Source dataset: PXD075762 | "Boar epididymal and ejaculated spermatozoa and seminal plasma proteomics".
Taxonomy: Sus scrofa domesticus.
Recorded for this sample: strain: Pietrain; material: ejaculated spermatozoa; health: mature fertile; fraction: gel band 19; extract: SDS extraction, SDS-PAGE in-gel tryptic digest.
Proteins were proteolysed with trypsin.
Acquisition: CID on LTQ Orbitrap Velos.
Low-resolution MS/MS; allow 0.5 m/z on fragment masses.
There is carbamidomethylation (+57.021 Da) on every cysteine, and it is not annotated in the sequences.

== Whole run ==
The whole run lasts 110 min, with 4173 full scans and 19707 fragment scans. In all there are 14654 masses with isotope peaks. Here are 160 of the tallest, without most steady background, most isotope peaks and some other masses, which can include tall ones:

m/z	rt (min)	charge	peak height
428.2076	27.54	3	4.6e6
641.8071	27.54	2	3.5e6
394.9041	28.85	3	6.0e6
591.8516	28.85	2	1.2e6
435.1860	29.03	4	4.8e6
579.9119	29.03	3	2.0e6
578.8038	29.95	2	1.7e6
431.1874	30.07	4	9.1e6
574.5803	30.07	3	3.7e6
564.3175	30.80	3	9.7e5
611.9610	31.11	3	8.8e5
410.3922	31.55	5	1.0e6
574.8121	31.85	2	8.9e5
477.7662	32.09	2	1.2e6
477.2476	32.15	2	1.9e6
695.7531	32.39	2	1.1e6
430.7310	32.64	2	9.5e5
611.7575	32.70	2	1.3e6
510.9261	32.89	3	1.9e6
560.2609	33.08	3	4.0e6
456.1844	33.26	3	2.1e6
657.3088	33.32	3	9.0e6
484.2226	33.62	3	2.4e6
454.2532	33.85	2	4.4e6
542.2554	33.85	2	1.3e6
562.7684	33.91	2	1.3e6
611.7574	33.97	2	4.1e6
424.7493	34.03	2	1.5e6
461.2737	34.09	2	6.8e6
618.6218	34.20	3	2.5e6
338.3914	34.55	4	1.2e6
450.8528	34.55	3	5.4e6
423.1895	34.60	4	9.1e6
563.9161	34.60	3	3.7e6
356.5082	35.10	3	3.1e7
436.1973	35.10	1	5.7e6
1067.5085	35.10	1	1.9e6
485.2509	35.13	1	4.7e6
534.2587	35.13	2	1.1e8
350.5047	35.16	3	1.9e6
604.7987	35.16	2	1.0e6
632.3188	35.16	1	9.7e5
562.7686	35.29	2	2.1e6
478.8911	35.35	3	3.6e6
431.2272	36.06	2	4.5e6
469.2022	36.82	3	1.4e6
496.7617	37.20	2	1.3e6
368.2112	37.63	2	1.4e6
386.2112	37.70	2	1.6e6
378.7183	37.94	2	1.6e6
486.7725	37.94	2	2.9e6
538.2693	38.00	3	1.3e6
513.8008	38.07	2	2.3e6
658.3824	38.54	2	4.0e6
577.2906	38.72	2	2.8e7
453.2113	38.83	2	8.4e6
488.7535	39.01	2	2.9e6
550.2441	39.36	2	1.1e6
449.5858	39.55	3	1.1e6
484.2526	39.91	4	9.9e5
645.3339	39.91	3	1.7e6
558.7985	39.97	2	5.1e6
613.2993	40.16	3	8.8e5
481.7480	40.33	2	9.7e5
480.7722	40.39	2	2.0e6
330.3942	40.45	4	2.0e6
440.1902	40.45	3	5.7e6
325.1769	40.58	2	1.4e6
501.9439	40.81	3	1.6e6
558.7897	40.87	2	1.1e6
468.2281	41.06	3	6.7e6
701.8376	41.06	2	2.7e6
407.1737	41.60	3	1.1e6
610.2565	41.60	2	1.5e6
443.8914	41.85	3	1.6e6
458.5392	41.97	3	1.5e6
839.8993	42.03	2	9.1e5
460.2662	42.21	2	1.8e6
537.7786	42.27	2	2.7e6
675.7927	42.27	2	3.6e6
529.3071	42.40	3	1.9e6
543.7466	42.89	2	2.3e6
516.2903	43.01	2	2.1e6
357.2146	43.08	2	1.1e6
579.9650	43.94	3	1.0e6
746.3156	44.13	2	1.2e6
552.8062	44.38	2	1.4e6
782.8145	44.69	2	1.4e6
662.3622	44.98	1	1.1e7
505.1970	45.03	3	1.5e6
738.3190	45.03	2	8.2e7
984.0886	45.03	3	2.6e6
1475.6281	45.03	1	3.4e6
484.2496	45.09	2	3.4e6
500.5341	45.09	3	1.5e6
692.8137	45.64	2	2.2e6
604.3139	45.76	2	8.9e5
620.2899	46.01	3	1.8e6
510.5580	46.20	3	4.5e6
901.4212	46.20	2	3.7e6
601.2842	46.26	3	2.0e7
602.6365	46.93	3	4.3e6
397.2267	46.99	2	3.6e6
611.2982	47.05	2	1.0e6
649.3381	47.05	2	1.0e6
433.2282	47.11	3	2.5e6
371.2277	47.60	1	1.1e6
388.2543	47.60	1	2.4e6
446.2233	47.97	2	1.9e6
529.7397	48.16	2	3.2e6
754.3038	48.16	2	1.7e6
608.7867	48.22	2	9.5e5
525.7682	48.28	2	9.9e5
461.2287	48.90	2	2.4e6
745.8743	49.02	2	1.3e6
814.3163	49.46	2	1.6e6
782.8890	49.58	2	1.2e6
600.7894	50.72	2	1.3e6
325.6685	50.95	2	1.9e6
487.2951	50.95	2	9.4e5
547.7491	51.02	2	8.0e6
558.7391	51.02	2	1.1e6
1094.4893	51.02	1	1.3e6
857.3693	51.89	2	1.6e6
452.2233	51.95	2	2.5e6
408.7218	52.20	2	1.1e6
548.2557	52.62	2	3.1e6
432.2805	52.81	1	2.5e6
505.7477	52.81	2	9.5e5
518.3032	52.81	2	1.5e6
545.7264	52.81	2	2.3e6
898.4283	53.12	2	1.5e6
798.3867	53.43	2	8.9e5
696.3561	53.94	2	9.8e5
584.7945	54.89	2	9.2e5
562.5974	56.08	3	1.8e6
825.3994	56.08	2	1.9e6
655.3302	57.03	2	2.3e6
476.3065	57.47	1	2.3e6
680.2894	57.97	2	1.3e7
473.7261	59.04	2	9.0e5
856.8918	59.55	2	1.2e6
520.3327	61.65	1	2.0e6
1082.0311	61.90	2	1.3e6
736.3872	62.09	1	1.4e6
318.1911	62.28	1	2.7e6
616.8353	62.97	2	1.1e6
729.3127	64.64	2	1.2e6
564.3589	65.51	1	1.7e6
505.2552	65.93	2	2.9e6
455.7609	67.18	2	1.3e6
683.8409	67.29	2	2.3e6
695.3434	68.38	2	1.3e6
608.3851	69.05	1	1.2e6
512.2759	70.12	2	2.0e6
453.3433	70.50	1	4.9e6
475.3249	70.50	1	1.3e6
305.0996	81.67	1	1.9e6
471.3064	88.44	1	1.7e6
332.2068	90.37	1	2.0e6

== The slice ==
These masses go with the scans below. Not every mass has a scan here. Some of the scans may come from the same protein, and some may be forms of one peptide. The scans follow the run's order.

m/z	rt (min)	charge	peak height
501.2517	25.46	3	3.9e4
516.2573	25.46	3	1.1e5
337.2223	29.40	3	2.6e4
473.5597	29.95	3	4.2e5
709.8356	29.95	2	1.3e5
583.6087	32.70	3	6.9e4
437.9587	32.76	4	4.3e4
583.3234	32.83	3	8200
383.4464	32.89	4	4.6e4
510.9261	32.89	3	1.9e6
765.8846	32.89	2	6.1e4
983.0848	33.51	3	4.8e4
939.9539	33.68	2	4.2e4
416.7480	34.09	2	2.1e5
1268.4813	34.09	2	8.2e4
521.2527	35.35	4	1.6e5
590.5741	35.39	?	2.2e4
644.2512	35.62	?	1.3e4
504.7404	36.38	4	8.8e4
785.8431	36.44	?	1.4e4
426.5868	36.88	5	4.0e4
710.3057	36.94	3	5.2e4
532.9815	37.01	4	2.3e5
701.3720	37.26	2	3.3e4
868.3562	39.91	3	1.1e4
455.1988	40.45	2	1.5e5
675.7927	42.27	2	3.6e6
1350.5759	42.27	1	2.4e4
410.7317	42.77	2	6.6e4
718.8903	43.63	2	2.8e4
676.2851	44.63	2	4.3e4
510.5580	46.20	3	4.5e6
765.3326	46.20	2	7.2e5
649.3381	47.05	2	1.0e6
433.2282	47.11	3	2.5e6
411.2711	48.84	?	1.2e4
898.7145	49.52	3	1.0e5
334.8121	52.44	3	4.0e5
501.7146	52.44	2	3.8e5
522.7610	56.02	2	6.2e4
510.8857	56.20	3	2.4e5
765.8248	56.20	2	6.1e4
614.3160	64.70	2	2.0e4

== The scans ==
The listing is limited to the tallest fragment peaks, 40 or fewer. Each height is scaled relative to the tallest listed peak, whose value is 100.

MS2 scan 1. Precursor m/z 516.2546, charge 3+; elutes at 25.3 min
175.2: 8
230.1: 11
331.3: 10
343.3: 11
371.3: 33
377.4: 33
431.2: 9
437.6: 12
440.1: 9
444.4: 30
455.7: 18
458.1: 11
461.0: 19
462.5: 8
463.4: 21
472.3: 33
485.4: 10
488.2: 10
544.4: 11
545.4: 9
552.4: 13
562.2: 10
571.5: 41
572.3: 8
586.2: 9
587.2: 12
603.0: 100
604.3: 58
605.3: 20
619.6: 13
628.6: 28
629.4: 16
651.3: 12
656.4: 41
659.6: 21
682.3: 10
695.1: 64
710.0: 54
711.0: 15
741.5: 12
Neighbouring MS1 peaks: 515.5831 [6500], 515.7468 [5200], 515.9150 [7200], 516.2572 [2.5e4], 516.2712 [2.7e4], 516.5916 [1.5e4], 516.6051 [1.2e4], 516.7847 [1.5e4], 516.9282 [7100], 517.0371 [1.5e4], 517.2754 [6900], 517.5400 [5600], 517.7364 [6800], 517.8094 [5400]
Leading candidate: KYNPTW[+15.9949]HCIVGR 0.30; or KYNP[+15.9949]TWHCIVGR 0.10
Fragment assignments under the best match:
y(5) or b(5)	604.3
y(11)++	710.0
y(9)++	571.5
y(6)++	371.3
y(7)++ or b(7)++	472.3
y(4)	444.4
y(10)++	628.6
b(8)++	552.4
b(5)-NH3 or y(5)-NH3	587.2
y(6)	741.5
y(3)	331.3
y(1)	175.2

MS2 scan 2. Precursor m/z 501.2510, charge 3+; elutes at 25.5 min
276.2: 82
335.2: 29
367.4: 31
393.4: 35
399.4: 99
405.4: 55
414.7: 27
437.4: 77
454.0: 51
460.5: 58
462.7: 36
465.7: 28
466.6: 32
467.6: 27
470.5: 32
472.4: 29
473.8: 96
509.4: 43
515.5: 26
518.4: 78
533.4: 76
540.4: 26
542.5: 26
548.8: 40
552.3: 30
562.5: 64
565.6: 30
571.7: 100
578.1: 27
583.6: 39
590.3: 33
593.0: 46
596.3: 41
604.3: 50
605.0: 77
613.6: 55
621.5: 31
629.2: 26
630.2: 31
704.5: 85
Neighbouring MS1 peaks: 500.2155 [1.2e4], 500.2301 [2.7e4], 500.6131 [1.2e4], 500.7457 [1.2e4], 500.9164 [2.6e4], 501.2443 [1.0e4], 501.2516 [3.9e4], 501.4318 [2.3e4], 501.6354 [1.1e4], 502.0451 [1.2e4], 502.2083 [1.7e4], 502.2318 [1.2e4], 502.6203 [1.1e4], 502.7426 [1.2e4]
Leading candidate: VRHM[+15.9949]QEWLETR selected as M+1 0.90; or VRH[+15.9949]MQEWLETR selected as M+1 0.05
Fragment assignments under the best match:
b(6)++	399.4
y(5)	704.5
y(2)	276.2
y(4)	518.4
y(3)	405.4
b(9)++	613.6
b(3)	393.4
y(7)-H2O++	472.4
b(4)	540.4

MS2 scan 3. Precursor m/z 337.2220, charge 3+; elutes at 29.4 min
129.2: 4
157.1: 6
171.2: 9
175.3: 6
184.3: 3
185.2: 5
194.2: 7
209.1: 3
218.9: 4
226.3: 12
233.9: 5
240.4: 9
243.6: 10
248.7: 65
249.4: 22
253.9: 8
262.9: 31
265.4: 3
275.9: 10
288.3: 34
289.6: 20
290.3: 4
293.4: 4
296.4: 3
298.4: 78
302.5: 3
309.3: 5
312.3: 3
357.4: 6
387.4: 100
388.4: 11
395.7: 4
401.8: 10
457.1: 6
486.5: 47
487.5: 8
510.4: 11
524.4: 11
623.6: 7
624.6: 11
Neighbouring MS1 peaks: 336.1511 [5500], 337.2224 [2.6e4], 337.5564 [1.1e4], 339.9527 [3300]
Leading candidate: PKNALVVLR 0.99
Fragment assignments:
y(3)	387.4
y(4)	486.5
y(2)	288.3
b(5)++	262.9
b(2)	226.3
y(3) 13C	388.4
b(5)	524.4
y(4) 13C	487.5
y(3)++	194.2
b(6)	623.6
y(1)	175.3
y(8)++	457.1

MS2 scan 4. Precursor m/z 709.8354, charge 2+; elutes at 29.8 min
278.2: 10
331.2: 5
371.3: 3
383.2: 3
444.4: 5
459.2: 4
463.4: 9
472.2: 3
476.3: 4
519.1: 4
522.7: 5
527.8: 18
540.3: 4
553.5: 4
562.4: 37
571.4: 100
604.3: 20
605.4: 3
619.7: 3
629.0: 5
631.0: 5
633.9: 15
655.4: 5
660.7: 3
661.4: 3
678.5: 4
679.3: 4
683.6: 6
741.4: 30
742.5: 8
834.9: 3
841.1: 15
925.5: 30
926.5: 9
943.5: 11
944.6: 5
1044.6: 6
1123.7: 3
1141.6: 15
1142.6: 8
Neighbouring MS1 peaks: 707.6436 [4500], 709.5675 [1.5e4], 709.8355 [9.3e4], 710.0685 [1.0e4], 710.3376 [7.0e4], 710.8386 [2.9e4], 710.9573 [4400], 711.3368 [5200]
Leading candidate: YNPTW[+15.9949]HCIVGR 0.90
Fragment assignments:
y(9)++	571.4
y(9)-H2O++	562.4
y(6)	741.4
y(7)-H2O	925.5
y(5)	604.3
y(9)	1141.6
y(7)	943.5
b(2)	278.2
y(9) 13C	1142.6
y(6) 13C	742.5
y(8)	1044.6
y(7) 13C	944.6
y(3)	331.2
y(4)	444.4
b(5)	678.5
b(4)	476.3
b(4)-NH3	459.2
y(7)++	472.2
y(5) 13C	605.4
y(9)-H2O	1123.7
y(6)++	371.3
b(5)-NH3	661.4

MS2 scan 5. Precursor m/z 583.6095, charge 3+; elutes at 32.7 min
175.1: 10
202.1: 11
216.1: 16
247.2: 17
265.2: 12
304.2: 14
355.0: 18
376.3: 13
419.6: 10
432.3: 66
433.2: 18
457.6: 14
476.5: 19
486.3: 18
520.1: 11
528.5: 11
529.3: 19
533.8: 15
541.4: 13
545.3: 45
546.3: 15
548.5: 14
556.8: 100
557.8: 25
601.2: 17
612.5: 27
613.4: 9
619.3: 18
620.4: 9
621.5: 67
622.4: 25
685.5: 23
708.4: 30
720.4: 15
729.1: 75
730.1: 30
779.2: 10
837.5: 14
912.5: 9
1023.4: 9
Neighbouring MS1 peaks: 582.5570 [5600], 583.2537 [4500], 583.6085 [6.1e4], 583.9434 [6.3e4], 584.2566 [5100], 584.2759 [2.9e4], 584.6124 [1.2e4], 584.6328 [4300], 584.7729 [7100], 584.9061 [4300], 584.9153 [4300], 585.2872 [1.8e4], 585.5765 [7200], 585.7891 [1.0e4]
Leading candidate: EYSKEGW[+31.9898]EYLKER 0.90
Fragment assignments:
y(8)++	556.8
y(11)++	729.1
y(9)++	621.5
y(3)	432.3
y(4)	545.3
y(5)	708.4
y(9)-H2O++	612.5
y(10)++	685.5
y(3) 13C	433.2
b(5)-H2O	619.3
y(5)++	355.0
y(4) 13C	546.3
y(2)	304.2
y(10)+++	457.6
y(6)	837.5
a(2)	265.2
y(7)++	528.5
y(6)++	419.6
y(1)	175.1
b(5)-H2O 13C	620.4
b(7)	912.5
b(8)-H2O	1023.4

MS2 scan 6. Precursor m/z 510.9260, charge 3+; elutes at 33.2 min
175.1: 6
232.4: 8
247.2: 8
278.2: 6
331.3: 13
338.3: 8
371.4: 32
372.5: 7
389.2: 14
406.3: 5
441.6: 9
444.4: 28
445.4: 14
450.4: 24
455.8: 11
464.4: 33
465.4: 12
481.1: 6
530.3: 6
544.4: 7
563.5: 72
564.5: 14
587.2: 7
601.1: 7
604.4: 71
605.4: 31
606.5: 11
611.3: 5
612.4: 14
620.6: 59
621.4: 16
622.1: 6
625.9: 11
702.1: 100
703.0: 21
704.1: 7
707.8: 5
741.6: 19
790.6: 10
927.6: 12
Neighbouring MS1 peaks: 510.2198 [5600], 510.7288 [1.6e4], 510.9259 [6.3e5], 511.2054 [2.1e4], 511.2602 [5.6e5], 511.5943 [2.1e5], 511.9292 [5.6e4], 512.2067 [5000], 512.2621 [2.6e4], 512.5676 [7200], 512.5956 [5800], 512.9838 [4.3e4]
Compared with scan 4, this peptide measures about 112.10 Da heavier. Shared peaks include that scan's y(3), y(4), y(6) and y(6)++. Shifted by that mass: scan 4's b(5) to 790.6 (b(6) here).
Leading candidate: KYNPTWHCIVGR 0.99
Fragment assignments:
y(11)++	702.1
y(9)++	563.5
y(5) or b(5)	604.4
y(10)++	620.6
y(7)++ or b(7)++	464.4
y(6)++	371.4
y(4)	444.4
y(6)	741.6
b(3)-NH3	389.2
y(3)	331.3
y(7) or b(7)	927.6
b(6)	790.6
y(2)	232.4
b(8)++	544.4
b(9)++	601.1
y(1)	175.1
b(3)	406.3

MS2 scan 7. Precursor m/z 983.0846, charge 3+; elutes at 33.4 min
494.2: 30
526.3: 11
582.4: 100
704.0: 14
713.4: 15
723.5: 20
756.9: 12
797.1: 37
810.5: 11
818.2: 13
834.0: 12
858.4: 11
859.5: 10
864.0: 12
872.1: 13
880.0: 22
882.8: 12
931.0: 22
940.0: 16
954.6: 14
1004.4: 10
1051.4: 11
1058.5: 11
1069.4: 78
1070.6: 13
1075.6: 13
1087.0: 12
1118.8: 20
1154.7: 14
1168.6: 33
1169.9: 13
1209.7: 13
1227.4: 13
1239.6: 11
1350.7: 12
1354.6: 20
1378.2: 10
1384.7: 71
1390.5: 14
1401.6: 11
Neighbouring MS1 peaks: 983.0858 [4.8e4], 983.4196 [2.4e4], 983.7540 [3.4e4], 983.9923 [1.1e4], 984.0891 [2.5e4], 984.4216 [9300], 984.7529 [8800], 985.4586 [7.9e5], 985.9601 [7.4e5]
Leading candidate: AVIKNADMSEDM[+31.9898]QQDAVDCATQAM[+15.9949]EK 0.20; or AVIKNADM[+31.9898]SEDMQQDAVDCATQAM[+15.9949]EK 0.20
Fragment assignments under the best match:
y(9)	1069.4
b(14)++ or y(14)-H2O++	797.1
y(10)	1168.6
y(4)	494.2
b(17)-H2O++	931.0
y(19)++	1118.8
y(12)	1354.6
y(6)	723.5
b(17)++	940.0
b(21)-H2O++	1154.7
y(9) 13C	1070.6
b(22)++	1227.4
b(5)	526.3
y(9)-H2O	1051.4
y(11)	1239.6

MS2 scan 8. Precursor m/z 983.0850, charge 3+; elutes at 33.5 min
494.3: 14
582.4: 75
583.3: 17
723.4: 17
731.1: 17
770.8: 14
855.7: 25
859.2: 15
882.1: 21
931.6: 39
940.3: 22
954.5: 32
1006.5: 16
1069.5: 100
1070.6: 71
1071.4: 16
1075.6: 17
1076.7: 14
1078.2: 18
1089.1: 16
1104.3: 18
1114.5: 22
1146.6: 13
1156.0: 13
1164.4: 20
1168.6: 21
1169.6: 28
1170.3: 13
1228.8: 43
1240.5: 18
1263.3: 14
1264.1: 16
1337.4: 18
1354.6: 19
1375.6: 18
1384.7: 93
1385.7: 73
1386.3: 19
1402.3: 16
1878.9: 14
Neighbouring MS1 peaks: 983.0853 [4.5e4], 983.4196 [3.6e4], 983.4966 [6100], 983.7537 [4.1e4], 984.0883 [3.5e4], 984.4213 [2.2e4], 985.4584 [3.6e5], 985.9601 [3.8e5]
Leading candidate: AVIKNADM[+31.9898]SEDMQQDAVDCATQAM[+15.9949]EK 0.20; or AVIKNADMSEDM[+31.9898]QQDAVDCATQAM[+15.9949]EK 0.15
Fragment assignments under the best match:
y(9)	1069.5
y(9) 13C	1070.6
y(8)	954.5
b(17)++	940.3
y(10)	1168.6
y(12)	1354.6
b(20)-H2O++	1104.3
y(6)	723.4
b(17)	1878.9
b(23)++	1263.3
y(4)	494.3

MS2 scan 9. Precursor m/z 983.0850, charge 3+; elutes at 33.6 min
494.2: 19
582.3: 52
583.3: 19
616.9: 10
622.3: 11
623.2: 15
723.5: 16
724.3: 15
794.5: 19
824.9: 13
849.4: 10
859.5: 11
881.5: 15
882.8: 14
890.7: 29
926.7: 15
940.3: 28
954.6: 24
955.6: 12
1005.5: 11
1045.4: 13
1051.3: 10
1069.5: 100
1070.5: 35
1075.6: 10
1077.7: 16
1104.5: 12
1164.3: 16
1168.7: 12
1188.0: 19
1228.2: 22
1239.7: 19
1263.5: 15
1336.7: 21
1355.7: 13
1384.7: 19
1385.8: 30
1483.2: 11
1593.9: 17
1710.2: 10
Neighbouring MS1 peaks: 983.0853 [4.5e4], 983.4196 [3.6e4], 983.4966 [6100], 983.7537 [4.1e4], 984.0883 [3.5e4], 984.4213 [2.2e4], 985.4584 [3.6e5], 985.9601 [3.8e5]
Leading candidate: AVIKNADM[+31.9898]SEDMQQDAVDCATQAM[+15.9949]EK 0.20; or AVIKNADMSEDM[+31.9898]QQDAVDCATQAM[+15.9949]EK 0.20
Fragment assignments under the best match:
y(9)	1069.5
y(9) 13C	1070.5
b(16)++	890.7
b(17)++	940.3
y(8)	954.6
b(24)++ or y(12)-H2O	1336.7
y(4)	494.2
y(11)	1239.7
y(7)	794.5
b(14)	1593.9
b(19)++	1077.7
y(6)	723.5
b(16)-H2O++	881.5
b(23)++	1263.5
y(24)+++	926.7
y(8) 13C	955.6
y(10)	1168.7
y(5)	622.3

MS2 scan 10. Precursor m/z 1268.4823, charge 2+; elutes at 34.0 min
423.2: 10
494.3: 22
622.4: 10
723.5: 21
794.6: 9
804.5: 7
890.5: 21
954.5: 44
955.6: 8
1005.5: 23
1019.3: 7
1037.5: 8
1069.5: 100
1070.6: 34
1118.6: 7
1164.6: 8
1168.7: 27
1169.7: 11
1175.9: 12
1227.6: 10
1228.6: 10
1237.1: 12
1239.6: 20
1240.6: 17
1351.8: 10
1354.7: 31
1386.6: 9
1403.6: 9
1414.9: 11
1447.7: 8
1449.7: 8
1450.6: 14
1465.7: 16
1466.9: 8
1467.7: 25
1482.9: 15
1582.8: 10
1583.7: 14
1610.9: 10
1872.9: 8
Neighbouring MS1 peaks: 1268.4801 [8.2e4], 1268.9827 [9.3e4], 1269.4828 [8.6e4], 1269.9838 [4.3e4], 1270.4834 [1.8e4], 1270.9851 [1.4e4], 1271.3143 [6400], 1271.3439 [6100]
Leading candidate: NADM[+31.9898]SEDMQQDAVDCATQAM[+15.9949]EK 0.70; or NADMSEDM[+31.9898]QQDAVDCATQAM[+15.9949]EK 0.15
Fragment assignments under the best match:
y(9)	1069.5
y(8)	954.5
y(9) 13C	1070.6
y(12)	1354.7
y(10)	1168.7
b(13)	1467.7
y(4)	494.3
y(6)	723.5
y(11)	1239.6
y(11) 13C	1240.6
y(13)-NH3	1465.7
y(13)	1482.9
b(13)-NH3	1450.6
y(10) 13C	1169.7
b(14)	1582.8
y(14)	1610.9
y(3)	423.2
y(5)	622.4
y(7)	794.6
y(8) 13C	955.6
b(13)-H2O	1449.7
b(9)-NH3	1037.5
b(10)-H2O	1164.6
y(19)++	1118.6

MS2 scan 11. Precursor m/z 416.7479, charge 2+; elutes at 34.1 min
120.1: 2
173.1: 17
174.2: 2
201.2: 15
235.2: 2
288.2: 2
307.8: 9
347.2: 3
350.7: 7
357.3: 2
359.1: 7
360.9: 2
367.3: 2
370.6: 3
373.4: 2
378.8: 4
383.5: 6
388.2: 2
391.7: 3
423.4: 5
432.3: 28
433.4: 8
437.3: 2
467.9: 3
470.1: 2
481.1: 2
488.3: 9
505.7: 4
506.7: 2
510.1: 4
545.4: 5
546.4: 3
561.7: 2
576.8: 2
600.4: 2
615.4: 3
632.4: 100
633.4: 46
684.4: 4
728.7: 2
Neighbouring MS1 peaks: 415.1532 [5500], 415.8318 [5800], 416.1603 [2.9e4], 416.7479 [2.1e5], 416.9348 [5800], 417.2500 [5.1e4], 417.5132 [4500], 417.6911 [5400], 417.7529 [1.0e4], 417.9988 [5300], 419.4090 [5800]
Leading candidate: SISISVAR 0.85
Fragment assignments:
y(6)	632.4
y(6) 13C	633.4
y(4)	432.3
a(2)	173.1
b(2)	201.2
y(6)-H2O++	307.8
b(5)	488.3
y(4) 13C	433.4
y(5)	545.4
y(6)-NH3	615.4
b(3)	288.2

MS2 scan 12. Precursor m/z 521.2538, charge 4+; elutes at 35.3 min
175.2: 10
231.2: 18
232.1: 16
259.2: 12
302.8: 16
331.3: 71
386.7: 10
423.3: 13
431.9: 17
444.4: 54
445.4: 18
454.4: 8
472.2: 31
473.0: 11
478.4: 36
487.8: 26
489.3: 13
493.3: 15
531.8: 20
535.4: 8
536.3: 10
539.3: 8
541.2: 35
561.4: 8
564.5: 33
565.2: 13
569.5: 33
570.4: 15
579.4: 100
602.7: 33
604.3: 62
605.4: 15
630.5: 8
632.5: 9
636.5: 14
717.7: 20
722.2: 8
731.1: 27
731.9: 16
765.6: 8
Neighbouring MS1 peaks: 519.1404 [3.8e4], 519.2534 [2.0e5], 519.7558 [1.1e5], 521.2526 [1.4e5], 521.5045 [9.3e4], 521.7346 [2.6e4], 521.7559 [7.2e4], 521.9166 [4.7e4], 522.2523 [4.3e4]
Relative to scan 6, the neutral mass is about 551.23 Da heavier. Shared peaks include that scan's y(1), y(3) and y(4).
Leading candidate: EFDKKYNPTW[+31.9898]HCIVGR 0.85
Fragment assignments:
y(9)++	579.4
y(3)	331.3
y(5)	604.3
y(4)	444.4
y(13)+++	564.5
y(14)+++	602.7
b(11)-H2O++	731.1
y(4) 13C	445.4
y(5)++	302.8
y(5) 13C	605.4
y(10)++	636.5
b(2)-H2O	259.2
y(1)	175.2
b(5)-H2O	630.5

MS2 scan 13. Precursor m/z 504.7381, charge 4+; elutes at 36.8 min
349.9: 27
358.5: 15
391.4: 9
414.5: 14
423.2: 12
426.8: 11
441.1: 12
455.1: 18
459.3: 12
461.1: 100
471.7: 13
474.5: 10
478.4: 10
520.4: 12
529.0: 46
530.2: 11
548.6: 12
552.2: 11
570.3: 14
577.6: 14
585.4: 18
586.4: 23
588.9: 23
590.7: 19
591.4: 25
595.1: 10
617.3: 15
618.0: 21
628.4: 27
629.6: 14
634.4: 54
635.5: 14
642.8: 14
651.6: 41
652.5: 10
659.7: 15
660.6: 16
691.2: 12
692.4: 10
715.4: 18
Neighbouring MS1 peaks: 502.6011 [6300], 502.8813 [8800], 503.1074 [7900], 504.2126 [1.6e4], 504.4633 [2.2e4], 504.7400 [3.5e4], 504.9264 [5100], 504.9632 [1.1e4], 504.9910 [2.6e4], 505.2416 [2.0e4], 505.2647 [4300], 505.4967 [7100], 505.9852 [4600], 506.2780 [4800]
Leading candidate: LGRNEKFDFGHWGHCR 0.80
Fragment assignments:
y(4)	529.0
b(11)++	651.6
y(9)++	586.4
y(10)++	659.7
b(5)	570.3
b(4)-H2O or b(7)++	423.2
b(4)	441.1
y(4) 13C	530.2
b(5)-H2O	552.2

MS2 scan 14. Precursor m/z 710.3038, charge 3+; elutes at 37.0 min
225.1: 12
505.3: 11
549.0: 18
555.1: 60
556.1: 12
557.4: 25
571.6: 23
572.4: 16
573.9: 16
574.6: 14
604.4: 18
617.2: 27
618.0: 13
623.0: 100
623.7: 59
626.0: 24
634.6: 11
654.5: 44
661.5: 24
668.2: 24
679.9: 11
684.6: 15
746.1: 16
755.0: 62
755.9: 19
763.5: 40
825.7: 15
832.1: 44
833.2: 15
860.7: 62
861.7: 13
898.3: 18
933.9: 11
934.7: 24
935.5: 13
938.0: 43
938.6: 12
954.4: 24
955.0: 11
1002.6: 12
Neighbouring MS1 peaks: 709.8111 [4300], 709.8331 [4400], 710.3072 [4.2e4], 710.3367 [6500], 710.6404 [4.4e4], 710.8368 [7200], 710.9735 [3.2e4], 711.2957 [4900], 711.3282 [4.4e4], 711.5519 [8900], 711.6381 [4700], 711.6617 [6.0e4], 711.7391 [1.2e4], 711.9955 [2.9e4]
Leading candidate: FDFGHW[+31.9898]GHCREYTSAAR 0.90
Fragment assignments:
y(15)+++	623.0
y(14)++	860.7
y(13)+++	555.1
y(11)++	654.5
y(13)++	832.1
y(12)++	763.5
y(9)++	557.4
y(10)++	626.0
y(16)+++	661.5
y(6)	668.2
b(5)	604.4
y(5)	505.3

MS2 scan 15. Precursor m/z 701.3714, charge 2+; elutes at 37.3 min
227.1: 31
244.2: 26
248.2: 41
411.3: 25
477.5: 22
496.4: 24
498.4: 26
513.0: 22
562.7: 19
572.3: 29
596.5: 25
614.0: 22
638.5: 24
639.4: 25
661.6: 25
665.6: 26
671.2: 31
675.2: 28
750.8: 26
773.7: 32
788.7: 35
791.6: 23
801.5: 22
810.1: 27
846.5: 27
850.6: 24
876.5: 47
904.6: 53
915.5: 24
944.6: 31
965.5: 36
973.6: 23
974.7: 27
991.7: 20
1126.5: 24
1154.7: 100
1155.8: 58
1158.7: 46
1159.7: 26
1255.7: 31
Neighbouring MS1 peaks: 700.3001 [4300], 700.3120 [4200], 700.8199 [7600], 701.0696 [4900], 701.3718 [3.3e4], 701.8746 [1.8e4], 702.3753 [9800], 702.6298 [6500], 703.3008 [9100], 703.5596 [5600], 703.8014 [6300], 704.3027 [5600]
Leading candidate: SRPSIYSLSYTK 0.99
Fragment assignments:
b(10)	1154.7
b(10) 13C	1155.8
b(8)	904.6
y(10)	1158.7
y(2)	248.2
b(11)	1255.7
b(2)-NH3	227.1
y(8)	974.7
y(4)	498.4
y(10) 13C	1159.7
b(2)	244.2
y(3)	411.3
b(9)++	496.4
b(9)-H2O	973.6
b(7)	791.6
b(9)	991.7

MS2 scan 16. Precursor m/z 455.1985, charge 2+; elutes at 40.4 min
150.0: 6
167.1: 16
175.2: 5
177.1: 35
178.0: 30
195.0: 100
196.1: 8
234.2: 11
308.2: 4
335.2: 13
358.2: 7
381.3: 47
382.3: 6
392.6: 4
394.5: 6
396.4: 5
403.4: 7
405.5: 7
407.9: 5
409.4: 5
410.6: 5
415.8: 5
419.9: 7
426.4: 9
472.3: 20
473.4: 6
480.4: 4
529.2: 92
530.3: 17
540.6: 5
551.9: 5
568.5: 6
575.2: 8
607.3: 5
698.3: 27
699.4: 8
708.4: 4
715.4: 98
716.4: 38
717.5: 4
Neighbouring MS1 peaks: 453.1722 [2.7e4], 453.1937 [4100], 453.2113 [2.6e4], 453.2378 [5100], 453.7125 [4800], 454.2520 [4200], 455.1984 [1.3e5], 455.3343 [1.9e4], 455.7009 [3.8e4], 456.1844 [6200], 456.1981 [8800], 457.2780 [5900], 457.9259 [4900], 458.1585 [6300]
Leading candidate: GHWGHCR 0.99
Fragment assignments:
b(2)	195.0
y(5)	715.4
y(4)	529.2
b(3)	381.3
y(5) 13C	716.4
b(2)-H2O	177.1
y(5)-NH3	698.3
y(3)	472.3
y(4) 13C	530.3
a(2)	167.1
y(2)	335.2
y(5)-NH3 13C	699.4
b(5)	575.2
y(5)++	358.2
b(3) 13C	382.3
y(3) 13C	473.4
y(1)	175.2

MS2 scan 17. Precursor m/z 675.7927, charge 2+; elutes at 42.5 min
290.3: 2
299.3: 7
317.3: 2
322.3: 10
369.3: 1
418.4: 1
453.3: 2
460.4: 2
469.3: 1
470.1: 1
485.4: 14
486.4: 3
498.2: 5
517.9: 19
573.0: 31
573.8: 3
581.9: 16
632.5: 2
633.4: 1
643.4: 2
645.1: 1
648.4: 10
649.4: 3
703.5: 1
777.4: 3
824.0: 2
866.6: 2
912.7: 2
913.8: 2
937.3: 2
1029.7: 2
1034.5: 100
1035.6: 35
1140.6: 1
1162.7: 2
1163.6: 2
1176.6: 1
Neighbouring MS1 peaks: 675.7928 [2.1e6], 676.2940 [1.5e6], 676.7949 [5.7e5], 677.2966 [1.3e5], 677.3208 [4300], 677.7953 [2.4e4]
Leading candidate: STQPCEYYFR 0.99
Fragment assignments:
y(7)	1034.5
y(7) 13C	1035.6
y(8)-H2O++	573.0
y(7)++	517.9
y(8)++	581.9
y(3)	485.4
y(4)	648.4
y(2)	322.3
b(3)-H2O	299.3
y(4) 13C	649.4
y(5)	777.4
y(3) 13C	486.4
b(3)	317.3
b(7)	866.6
y(9)++	632.5

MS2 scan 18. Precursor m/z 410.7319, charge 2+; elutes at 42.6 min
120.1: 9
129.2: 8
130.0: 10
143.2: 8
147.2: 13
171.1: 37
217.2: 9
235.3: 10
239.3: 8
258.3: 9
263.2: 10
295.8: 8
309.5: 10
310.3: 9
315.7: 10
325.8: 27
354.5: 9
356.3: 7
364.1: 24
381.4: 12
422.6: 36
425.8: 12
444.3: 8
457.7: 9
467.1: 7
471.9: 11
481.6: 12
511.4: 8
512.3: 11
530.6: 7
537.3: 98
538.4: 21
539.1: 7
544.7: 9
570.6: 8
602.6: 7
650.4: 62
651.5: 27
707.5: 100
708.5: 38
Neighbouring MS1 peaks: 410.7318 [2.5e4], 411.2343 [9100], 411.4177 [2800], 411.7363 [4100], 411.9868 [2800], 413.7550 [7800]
Leading candidate: LGIDFQK 0.95
Fragment assignments:
y(6)	707.5
y(4)	537.3
y(5)	650.4
y(6) 13C	708.5
b(2)	171.1
y(5) 13C	651.5
y(5)++	325.8
y(4) 13C	538.4
y(1)	147.2
b(4)-H2O	381.4
y(6)++	354.5
imm. F	120.1
y(1)-H2O	129.2
a(2)	143.2

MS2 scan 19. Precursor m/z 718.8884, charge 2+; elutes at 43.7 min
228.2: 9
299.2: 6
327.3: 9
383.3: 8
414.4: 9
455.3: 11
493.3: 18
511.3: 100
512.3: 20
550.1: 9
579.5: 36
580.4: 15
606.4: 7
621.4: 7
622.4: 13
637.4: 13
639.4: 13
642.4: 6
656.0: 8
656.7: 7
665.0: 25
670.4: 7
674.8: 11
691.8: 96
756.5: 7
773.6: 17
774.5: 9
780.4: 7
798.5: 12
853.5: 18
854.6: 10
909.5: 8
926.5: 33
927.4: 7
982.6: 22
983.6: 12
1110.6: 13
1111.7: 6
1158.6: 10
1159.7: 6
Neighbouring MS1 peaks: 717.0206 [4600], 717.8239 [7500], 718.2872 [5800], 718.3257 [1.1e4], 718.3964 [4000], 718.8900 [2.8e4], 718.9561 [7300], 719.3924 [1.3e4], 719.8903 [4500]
Leading candidate: AGVVQEDVQPPGLK 0.99
Fragment assignments:
y(5)	511.3
b(9)	926.5
y(9)	982.6
y(5) 13C	512.3
y(5)-H2O	493.3
y(8)	853.5
y(10)	1110.6
y(6)-NH3	622.4
y(6)	639.4
b(8)	798.5
y(9) 13C	983.6
b(5)	455.3
y(8) 13C	854.6
b(3)	228.2
b(4)	327.3
y(4)	414.4
b(9)-NH3	909.5
b(9) 13C	927.4
b(8)-H2O	780.4
y(6)-H2O	621.4
y(10) 13C	1111.7

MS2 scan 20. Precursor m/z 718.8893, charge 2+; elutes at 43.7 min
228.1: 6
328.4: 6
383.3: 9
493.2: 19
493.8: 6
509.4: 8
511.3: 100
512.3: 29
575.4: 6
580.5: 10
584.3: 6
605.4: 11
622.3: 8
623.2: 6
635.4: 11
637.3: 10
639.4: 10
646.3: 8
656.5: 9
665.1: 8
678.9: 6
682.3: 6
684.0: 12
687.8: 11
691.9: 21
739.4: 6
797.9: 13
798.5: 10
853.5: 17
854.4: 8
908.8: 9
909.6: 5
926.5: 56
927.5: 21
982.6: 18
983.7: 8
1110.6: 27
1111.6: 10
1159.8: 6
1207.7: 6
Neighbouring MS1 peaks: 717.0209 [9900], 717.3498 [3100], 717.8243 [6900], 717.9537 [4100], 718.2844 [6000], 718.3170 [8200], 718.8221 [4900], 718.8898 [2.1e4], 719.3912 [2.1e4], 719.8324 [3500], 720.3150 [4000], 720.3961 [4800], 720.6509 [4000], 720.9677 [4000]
The same precursor as scan 19 and at about the same time. Recurring here: scan 19's b(3), b(8), b(9), y(5), y(6), y(8), y(9) and y(10).
Leading candidate: AGVVQEDVQPPGLK 0.90
Fragment assignments:
y(5)	511.3
b(9)	926.5
y(5) 13C	512.3
y(10)	1110.6
b(9) 13C	927.5
y(9)	982.6
y(8)	853.5
y(11)++	605.4
y(6)	639.4
y(10) 13C	1111.6
b(8)	798.5
y(6)-NH3	622.3
y(8) 13C	854.4
y(9) 13C	983.7
b(7)-NH3	682.3
b(6)	584.3
b(12)-H2O	1159.8
b(3)	228.1

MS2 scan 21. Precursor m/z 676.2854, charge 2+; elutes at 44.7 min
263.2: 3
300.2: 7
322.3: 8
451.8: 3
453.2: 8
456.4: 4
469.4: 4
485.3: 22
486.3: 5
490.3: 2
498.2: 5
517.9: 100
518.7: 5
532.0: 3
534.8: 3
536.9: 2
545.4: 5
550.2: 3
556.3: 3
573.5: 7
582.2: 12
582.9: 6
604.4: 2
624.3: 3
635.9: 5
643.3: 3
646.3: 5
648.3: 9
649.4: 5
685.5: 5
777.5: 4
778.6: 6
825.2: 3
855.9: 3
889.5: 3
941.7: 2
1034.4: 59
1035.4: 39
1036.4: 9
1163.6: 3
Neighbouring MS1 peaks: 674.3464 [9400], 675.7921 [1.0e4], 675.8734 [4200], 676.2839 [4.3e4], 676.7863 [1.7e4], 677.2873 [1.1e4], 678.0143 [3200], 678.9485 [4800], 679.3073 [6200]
Relative to scan 17, the neutral mass is about 0.99 Da heavier. The peaks in common include scan 17's y(2), y(3), y(4), y(5), y(7), y(7)++ and y(8)++.
Leading candidate: STQ[+0.9840]PCEYYFR 0.95
Fragment assignments:
y(7)++	517.9
y(7)	1034.4
y(7) 13C	1035.4
y(3)	485.3
y(8)++	582.2
y(4)	648.3
y(2)	322.3
b(3)-H2O	300.2
y(3) 13C	486.3
y(5)	777.5
y(6)++	469.4
y(8)	1163.6

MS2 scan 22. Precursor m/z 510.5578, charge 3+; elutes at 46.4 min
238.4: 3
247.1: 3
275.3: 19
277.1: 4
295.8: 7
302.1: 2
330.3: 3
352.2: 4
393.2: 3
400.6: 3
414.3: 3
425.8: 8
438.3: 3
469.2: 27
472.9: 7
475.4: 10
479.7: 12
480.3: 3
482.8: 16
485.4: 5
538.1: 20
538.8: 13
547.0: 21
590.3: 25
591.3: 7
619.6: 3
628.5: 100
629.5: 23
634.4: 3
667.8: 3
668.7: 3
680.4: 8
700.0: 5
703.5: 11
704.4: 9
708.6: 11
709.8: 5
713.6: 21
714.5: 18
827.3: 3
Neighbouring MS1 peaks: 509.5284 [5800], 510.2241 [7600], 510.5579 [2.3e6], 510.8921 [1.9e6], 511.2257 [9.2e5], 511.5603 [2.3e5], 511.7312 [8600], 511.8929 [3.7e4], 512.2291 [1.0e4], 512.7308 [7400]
Leading candidate: NCYQNFLDYHR 0.99
Fragment assignments:
y(9)++	628.5
y(4)	590.3
y(8)++	547.0
b(2)	275.3
y(7)++	482.8
y(10)++	708.6
y(5)	703.5
y(3)	475.4
y(6)++	425.8
b(5)	680.4
y(4) 13C	591.3
y(4)++	295.8
y(5)++	352.2
b(6)++	414.3
b(6)	827.3
y(3)++	238.4
b(3)	438.3

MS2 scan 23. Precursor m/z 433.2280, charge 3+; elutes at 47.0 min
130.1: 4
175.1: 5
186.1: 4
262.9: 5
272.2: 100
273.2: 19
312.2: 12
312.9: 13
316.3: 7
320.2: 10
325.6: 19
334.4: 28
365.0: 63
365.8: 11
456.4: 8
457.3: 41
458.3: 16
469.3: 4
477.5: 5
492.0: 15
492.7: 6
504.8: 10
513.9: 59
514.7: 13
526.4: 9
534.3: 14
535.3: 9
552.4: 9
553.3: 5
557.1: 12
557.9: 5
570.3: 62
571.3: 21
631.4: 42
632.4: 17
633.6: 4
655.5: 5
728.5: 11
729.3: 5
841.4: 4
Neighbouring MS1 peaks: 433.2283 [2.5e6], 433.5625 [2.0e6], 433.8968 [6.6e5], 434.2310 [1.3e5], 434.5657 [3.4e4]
Leading candidate: GKWPTPPFDPR 0.99
Fragment assignments:
y(2)	272.2
y(6)++	365.0
b(5)	570.3
b(9)++	513.9
y(5)	631.4
b(6)++	334.4
b(5) 13C	571.3
b(6)-H2O++ or b(6)-NH3++	325.6
y(5) 13C	632.4
y(4)	534.3
y(9)++	557.1
y(6)	728.5
b(9)-H2O++	504.8
b(5)-H2O	552.4
b(8)++	456.4
y(5)++	316.3
y(1)	175.1
y(6) 13C	729.3
b(2)	186.1
b(4)	469.3

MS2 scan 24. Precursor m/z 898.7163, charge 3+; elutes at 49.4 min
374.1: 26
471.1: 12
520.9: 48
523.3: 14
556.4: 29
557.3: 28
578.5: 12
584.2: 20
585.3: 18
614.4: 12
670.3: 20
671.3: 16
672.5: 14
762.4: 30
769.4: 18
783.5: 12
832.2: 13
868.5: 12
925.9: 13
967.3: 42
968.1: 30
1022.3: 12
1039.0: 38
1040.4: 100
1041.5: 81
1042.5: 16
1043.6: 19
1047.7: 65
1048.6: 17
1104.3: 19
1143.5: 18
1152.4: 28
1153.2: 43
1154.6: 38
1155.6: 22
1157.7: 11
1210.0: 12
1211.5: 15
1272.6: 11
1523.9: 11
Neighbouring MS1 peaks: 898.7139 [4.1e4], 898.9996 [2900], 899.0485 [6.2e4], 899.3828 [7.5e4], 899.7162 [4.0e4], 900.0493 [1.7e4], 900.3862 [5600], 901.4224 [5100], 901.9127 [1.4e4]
Leading candidate: QM[+15.9949]DPICGTN[+0.9840]GKSYANPCIFCSEK 0.60; or QM[+15.9949]DPICGTNGKSYAN[+0.9840]PCIFCSEK 0.25
Fragment assignments under the best match:
y(8)	1040.4
y(8) 13C	1041.5
y(18)++	1047.7
y(8)++	520.9
y(17)++	967.3
y(9)	1154.6
y(20)++	1152.4
b(3)-NH3	374.1
y(9) 13C	1155.6
y(5)	670.3
b(5)-NH3	584.2
y(19)++	1104.3
y(20)-H2O++	1143.5
y(4)	523.3
y(21)++ or b(21)++	1210.0
b(4)-NH3	471.1
y(6)	783.5
b(20)-H2O++	1157.7

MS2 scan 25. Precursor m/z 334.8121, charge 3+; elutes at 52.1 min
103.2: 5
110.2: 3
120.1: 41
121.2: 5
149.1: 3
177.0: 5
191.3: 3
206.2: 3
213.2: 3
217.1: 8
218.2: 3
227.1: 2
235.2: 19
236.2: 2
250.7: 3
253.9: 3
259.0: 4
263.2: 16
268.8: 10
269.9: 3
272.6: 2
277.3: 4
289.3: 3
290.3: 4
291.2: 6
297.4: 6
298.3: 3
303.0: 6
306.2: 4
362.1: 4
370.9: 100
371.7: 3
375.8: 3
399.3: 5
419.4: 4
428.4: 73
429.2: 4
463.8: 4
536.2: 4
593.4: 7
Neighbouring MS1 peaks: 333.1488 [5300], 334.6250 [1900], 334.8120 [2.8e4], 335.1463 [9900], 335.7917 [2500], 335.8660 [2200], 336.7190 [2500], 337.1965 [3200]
Leading candidate: FDFGHWGH 0.99
Fragment assignments:
y(6)++	370.9
y(7)++	428.4
imm. F	120.1
a(2)	235.2
b(2)	263.2
y(4)++	268.8
y(5)	593.4
y(5)++	297.4
y(3)	399.3
y(4)	536.2
imm. H	110.2
y(2)	213.2

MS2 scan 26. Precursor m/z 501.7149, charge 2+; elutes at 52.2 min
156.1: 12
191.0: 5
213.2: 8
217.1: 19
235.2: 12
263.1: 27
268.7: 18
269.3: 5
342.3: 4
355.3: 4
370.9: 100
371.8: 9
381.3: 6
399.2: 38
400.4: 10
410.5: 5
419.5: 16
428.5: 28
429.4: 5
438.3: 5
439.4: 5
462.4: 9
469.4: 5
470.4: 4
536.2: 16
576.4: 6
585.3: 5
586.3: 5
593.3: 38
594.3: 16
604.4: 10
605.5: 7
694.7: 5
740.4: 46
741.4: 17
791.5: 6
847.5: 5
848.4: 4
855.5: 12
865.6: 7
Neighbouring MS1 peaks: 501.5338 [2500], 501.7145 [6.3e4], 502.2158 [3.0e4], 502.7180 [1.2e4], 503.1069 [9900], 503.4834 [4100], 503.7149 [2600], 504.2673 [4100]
The same neutral mass as scan 25, at another charge and at about the same time. Shared peaks include scan 25's b(2), y(2), y(3), y(4), y(4)++, y(5), y(6)++ and y(7)++.
Leading candidate: FDFGHWGH 0.99
Fragment assignments:
y(6)++	370.9
y(6)	740.4
y(5)	593.3
y(3)	399.2
y(7)++	428.5
b(2)	263.1
y(4)++	268.7
y(6) 13C	741.4
y(7)-H2O++	419.5
y(4)	536.2
y(5) 13C	594.3
y(7)	855.5
a(2)	235.2
y(1)	156.1
b(5)	604.4
y(3) 13C	400.4
y(2)	213.2
y(3)-H2O	381.3
b(7)	847.5
b(5)-H2O	586.3

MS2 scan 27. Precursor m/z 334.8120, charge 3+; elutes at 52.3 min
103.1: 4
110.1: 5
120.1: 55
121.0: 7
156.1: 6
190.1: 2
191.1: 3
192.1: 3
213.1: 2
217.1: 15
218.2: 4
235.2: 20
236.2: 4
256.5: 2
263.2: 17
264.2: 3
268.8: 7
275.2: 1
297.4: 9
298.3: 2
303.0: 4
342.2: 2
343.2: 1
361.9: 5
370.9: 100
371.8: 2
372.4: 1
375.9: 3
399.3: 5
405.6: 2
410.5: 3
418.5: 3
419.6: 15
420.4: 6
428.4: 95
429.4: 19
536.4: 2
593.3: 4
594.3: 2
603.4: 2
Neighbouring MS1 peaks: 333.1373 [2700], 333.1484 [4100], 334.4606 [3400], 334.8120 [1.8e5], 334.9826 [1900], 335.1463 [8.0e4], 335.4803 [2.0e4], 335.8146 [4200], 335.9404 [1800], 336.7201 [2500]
The same precursor as scan 25 and at about the same time. Shared peaks include that scan's b(2), y(3), y(4), y(4)++, y(5), y(5)++, y(6)++ and y(7)++.
Leading candidate: FDFGHWGH 0.99
Fragment assignments:
y(6)++	370.9
y(7)++	428.4
imm. F	120.1
a(2)	235.2
b(2)	263.2
y(7)-H2O++	419.6
y(5)++	297.4
y(4)++	268.8
y(1)	156.1
y(3)	399.3
imm. H	110.1
y(5)	593.3
y(4)	536.4

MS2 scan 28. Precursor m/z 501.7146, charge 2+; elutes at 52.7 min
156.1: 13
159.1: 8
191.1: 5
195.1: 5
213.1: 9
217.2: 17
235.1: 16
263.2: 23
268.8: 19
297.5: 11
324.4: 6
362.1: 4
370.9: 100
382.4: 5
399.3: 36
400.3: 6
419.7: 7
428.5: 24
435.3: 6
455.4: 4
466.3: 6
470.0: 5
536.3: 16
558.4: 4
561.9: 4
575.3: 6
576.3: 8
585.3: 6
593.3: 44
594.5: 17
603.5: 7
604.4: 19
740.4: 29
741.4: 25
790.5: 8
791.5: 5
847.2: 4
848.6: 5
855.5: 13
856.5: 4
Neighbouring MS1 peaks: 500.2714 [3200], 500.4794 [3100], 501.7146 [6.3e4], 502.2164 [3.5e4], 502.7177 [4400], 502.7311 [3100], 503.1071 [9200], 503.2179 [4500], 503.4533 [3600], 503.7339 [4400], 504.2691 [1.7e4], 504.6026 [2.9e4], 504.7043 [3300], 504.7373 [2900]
Same neutral mass as scan 25, in a different charge state. Shared peaks include scan 25's y(2), y(3), y(4), y(4)++, y(5), y(5)++, y(6)++ and y(7)++.
Leading candidate: FDFGHWGH 0.99
Fragment assignments:
y(6)++	370.9
y(5)	593.3
y(3)	399.3
y(6)	740.4
y(7)++	428.5
b(2)	263.2
b(5)	604.4
y(4)++	268.8
y(5) 13C	594.5
y(4)	536.3
a(2)	235.1
y(1)	156.1
y(7)	855.5
y(5)++	297.5
y(2)	213.1
b(6)	790.5
imm. W	159.1
y(3) 13C	400.3
y(5)-H2O	575.3
a(3)	382.4
y(2)-H2O	195.1
b(6) 13C	791.5
y(7) 13C	856.5

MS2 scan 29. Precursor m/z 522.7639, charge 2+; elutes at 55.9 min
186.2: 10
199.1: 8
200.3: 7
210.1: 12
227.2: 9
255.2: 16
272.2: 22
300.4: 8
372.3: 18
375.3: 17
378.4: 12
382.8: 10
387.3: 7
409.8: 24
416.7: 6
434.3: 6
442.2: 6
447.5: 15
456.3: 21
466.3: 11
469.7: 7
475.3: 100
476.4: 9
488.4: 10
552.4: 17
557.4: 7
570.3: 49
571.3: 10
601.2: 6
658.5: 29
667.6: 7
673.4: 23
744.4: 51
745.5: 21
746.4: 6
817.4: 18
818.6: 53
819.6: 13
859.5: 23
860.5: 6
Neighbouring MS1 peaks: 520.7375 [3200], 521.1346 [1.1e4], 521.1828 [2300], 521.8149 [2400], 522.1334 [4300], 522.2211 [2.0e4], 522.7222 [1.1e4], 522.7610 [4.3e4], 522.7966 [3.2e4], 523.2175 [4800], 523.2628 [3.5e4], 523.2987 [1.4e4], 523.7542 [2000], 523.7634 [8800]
Against scan 23, the neutral mass is about 253.15 Da lighter. Recurring here: that scan's b(2), b(5) and b(8)++. Moved by the same mass: scan 23's y(5) to 378.4 (y(3) here), y(6) to 475.3 (y(4) here).
Leading candidate: GKWPTPPFD 0.90
Fragment assignments:
y(4)	475.3
b(5)	570.3
y(6)	673.4
y(7)	859.5
b(8)++	456.3
b(3)	372.3
b(5)-H2O	552.4
y(3)	378.4
b(2)	186.2
b(5) 13C	571.3
b(7)++	382.8
y(4) 13C	476.4
b(6)	667.6
y(7) 13C	860.5

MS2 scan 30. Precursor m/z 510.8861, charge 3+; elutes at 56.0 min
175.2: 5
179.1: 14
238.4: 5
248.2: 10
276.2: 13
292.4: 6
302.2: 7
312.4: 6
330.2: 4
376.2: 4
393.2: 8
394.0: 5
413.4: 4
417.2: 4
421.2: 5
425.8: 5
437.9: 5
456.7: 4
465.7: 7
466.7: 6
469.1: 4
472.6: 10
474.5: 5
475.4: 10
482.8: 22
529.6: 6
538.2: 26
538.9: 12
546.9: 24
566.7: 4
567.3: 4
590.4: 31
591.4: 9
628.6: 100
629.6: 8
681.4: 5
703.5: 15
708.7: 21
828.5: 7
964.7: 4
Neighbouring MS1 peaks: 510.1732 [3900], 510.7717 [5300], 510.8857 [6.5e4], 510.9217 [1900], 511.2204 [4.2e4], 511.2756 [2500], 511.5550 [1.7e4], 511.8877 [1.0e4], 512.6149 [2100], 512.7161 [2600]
Relative to scan 22, this peptide measures about 0.98 Da heavier. Shared peaks include scan 22's y(3)++, y(4), y(5), y(6)++, y(7)++, y(8)++, y(9)++ and y(10)++.
Leading candidate: N[+0.9840]CYQNFLDYHR 0.90; or NCYQ[+0.9840]NFLDYHR 0.05
Fragment assignments under the best match:
y(9)++	628.6
y(4)	590.4
y(8)++	546.9
y(7)++	482.8
y(10)++	708.7
y(5)	703.5
b(2)	276.2
y(3)	475.4
a(2)	248.2
y(10)+++	472.6
y(4) 13C	591.4
b(6)	828.5
y(2)	312.4
y(1)	175.2
y(3)++	238.4
y(6)++	425.8
b(5)	681.4
b(3)-H2O	421.2
y(7)	964.7
b(4)	567.3

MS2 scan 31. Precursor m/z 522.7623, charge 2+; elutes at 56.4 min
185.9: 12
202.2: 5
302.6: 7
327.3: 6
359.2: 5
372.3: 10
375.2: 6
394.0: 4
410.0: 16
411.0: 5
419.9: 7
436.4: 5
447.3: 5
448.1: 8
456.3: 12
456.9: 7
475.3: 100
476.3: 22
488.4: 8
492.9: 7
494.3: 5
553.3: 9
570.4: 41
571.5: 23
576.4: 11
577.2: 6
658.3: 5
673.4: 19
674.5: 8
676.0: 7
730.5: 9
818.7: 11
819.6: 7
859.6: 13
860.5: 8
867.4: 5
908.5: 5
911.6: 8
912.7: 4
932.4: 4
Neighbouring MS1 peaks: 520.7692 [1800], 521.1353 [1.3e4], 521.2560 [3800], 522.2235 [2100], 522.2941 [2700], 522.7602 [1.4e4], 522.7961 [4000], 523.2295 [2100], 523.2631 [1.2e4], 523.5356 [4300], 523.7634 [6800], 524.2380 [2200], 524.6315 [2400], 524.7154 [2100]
The same precursor as scan 29. The peaks in common include that scan's b(3), b(5), b(8)++, y(4), y(6) and y(7).
Leading candidate: GKWPTPPFD 0.99
Fragment assignments:
y(4)	475.3
b(5)	570.4
y(4) 13C	476.3
y(6)	673.4
y(7)	859.6
b(8)++	456.3
y(5)	576.4
b(3)	372.3
b(5)-NH3	553.3
b(8)	911.6
y(6) 13C	674.5
y(7) 13C	860.5
y(8)++	494.3
b(8) 13C	912.7

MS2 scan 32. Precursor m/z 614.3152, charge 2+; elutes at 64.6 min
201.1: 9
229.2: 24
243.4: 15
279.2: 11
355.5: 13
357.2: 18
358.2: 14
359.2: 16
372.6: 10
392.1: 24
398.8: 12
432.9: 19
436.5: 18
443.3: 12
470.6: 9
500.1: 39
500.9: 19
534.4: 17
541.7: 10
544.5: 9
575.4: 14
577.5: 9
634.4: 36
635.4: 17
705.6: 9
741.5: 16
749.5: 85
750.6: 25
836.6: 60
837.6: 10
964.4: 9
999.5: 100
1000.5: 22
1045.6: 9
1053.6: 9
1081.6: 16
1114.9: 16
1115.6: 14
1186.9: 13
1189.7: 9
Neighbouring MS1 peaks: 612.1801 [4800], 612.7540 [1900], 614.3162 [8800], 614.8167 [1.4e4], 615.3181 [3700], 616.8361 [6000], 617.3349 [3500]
Leading candidate: LDYSDFQIVK 0.99
Fragment assignments:
y(8)	999.5
y(6)	749.5
y(7)	836.6
y(8)++	500.1
y(5)	634.4
y(6) 13C	750.6
b(2)	229.2
b(3)	392.1
y(8) 13C	1000.5
y(5) 13C	635.4
y(3)	359.2
b(6)	741.5
b(9)	1081.6
y(7) 13C	837.6
a(2)	201.1
a(9)	1053.6
b(8)-H2O	964.4

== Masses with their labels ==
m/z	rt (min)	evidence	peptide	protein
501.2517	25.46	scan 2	VRHM[+15.9949]QEWLETR selected as M+1 (site uncertain)	ACYP1
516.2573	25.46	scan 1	KYNPTW[+15.9949]HCIVGR (only a guess)	DYNLL2, if the peptide is right
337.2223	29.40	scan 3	PKNALVVLR	C14H10orf53
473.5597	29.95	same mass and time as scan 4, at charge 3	YNPTW[+15.9949]HCIVGR	DYNLL2
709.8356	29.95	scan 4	YNPTW[+15.9949]HCIVGR	DYNLL2
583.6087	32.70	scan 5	EYSKEGW[+31.9898]EYLKER	MICOS13
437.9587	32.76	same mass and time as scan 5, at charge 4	EYSKEGW[+31.9898]EYLKER	MICOS13
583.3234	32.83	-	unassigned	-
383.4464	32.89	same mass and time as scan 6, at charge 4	KYNPTWHCIVGR	DYNLL2
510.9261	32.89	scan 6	KYNPTWHCIVGR	DYNLL2
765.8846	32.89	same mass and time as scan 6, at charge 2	KYNPTWHCIVGR	DYNLL2
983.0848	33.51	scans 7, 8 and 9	AVIKNADM[+31.9898]SEDMQQDAVDCATQAM[+15.9949]EK (only a guess)	DYNLL2, if the peptide is right
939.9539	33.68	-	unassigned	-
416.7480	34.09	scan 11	SISISVAR	-
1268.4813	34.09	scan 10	NADM[+31.9898]SEDMQQDAVDCATQAM[+15.9949]EK (site uncertain)	DYNLL2
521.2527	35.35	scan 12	EFDKKYNPTW[+31.9898]HCIVGR	DYNLL2
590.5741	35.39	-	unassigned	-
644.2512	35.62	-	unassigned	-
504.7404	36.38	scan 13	LGRNEKFDFGHWGHCR (uncertain)	Sperm-associated acrosin inhibitor (P26461), if the peptide is right
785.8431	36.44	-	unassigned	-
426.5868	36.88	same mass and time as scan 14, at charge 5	FDFGHW[+31.9898]GHCREYTSAAR	Sperm-associated acrosin inhibitor (P26461)
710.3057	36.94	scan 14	FDFGHW[+31.9898]GHCREYTSAAR	Sperm-associated acrosin inhibitor (P26461)
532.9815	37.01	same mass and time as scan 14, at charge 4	FDFGHW[+31.9898]GHCREYTSAAR	Sperm-associated acrosin inhibitor (P26461)
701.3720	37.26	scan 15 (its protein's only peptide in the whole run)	SRPSIYSLSYTK	OAZ3 (rests on one peptide)
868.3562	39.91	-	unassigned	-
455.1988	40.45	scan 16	GHWGHCR	Sperm-associated acrosin inhibitor (P26461)
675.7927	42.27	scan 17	STQPCEYYFR	COX6B2
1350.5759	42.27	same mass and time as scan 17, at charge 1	STQPCEYYFR	COX6B2
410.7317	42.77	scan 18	LGIDFQK	COX6B2
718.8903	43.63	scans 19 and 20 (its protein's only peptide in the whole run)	AGVVQEDVQPPGLK	SMIM20 (rests on one peptide)
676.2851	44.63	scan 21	STQ[+0.9840]PCEYYFR	COX6B2
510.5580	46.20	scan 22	NCYQNFLDYHR	COX6B2
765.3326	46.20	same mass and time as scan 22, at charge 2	NCYQNFLDYHR	COX6B2
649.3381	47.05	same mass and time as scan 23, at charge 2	GKWPTPPFDPR	COX6B2
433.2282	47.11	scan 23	GKWPTPPFDPR	COX6B2
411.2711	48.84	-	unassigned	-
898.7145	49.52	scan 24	QM[+15.9949]DPICGTN[+0.9840]GKSYANPCIFCSEK (site uncertain)	Seminal plasma acrosin inhibitor A1 (P00999)
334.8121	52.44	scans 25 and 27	FDFGHWGH	Sperm-associated acrosin inhibitor (P26461)
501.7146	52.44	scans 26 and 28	FDFGHWGH	Sperm-associated acrosin inhibitor (P26461)
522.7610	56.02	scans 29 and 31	GKWPTPPFD	COX6B2
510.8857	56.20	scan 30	N[+0.9840]CYQNFLDYHR (site uncertain)	COX6B2
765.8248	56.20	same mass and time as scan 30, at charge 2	N[+0.9840]CYQNFLDYHR (site uncertain)	COX6B2
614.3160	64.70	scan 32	LDYSDFQIVK	ACYP1

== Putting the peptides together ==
- Scans 2 and 32: 2 peptides of Acylphosphatase-1 (ACYP1, P24540). These scans cover residues 61-71 and 92-101 of its 101 residues.
- Scans 4, 6, 10 and 12: 4 peptides of Dynein light chain (DYNLL2, A0A4X1SKB8). These scans cover residues 54-75 and 89-104 of its 133 residues. Scans 1, 7, 8 and 9 may belong here too.
- Scans 14, 16, 25, 26, 27 and 28: 3 peptides of Sperm-associated acrosin inhibitor (P26461). These scans cover residues 80-96 of its 97 residues. Scan 13 may belong here too.
- Scans 17, 18, 21, 22, 23, 29, 30 and 31: 5 peptides of Cytochrome c oxidase subunit (COX6B2, A0A8D0ZCX2). These scans cover residues 2-8, 12-22, 31-41 and 52-61 of its 88 residues.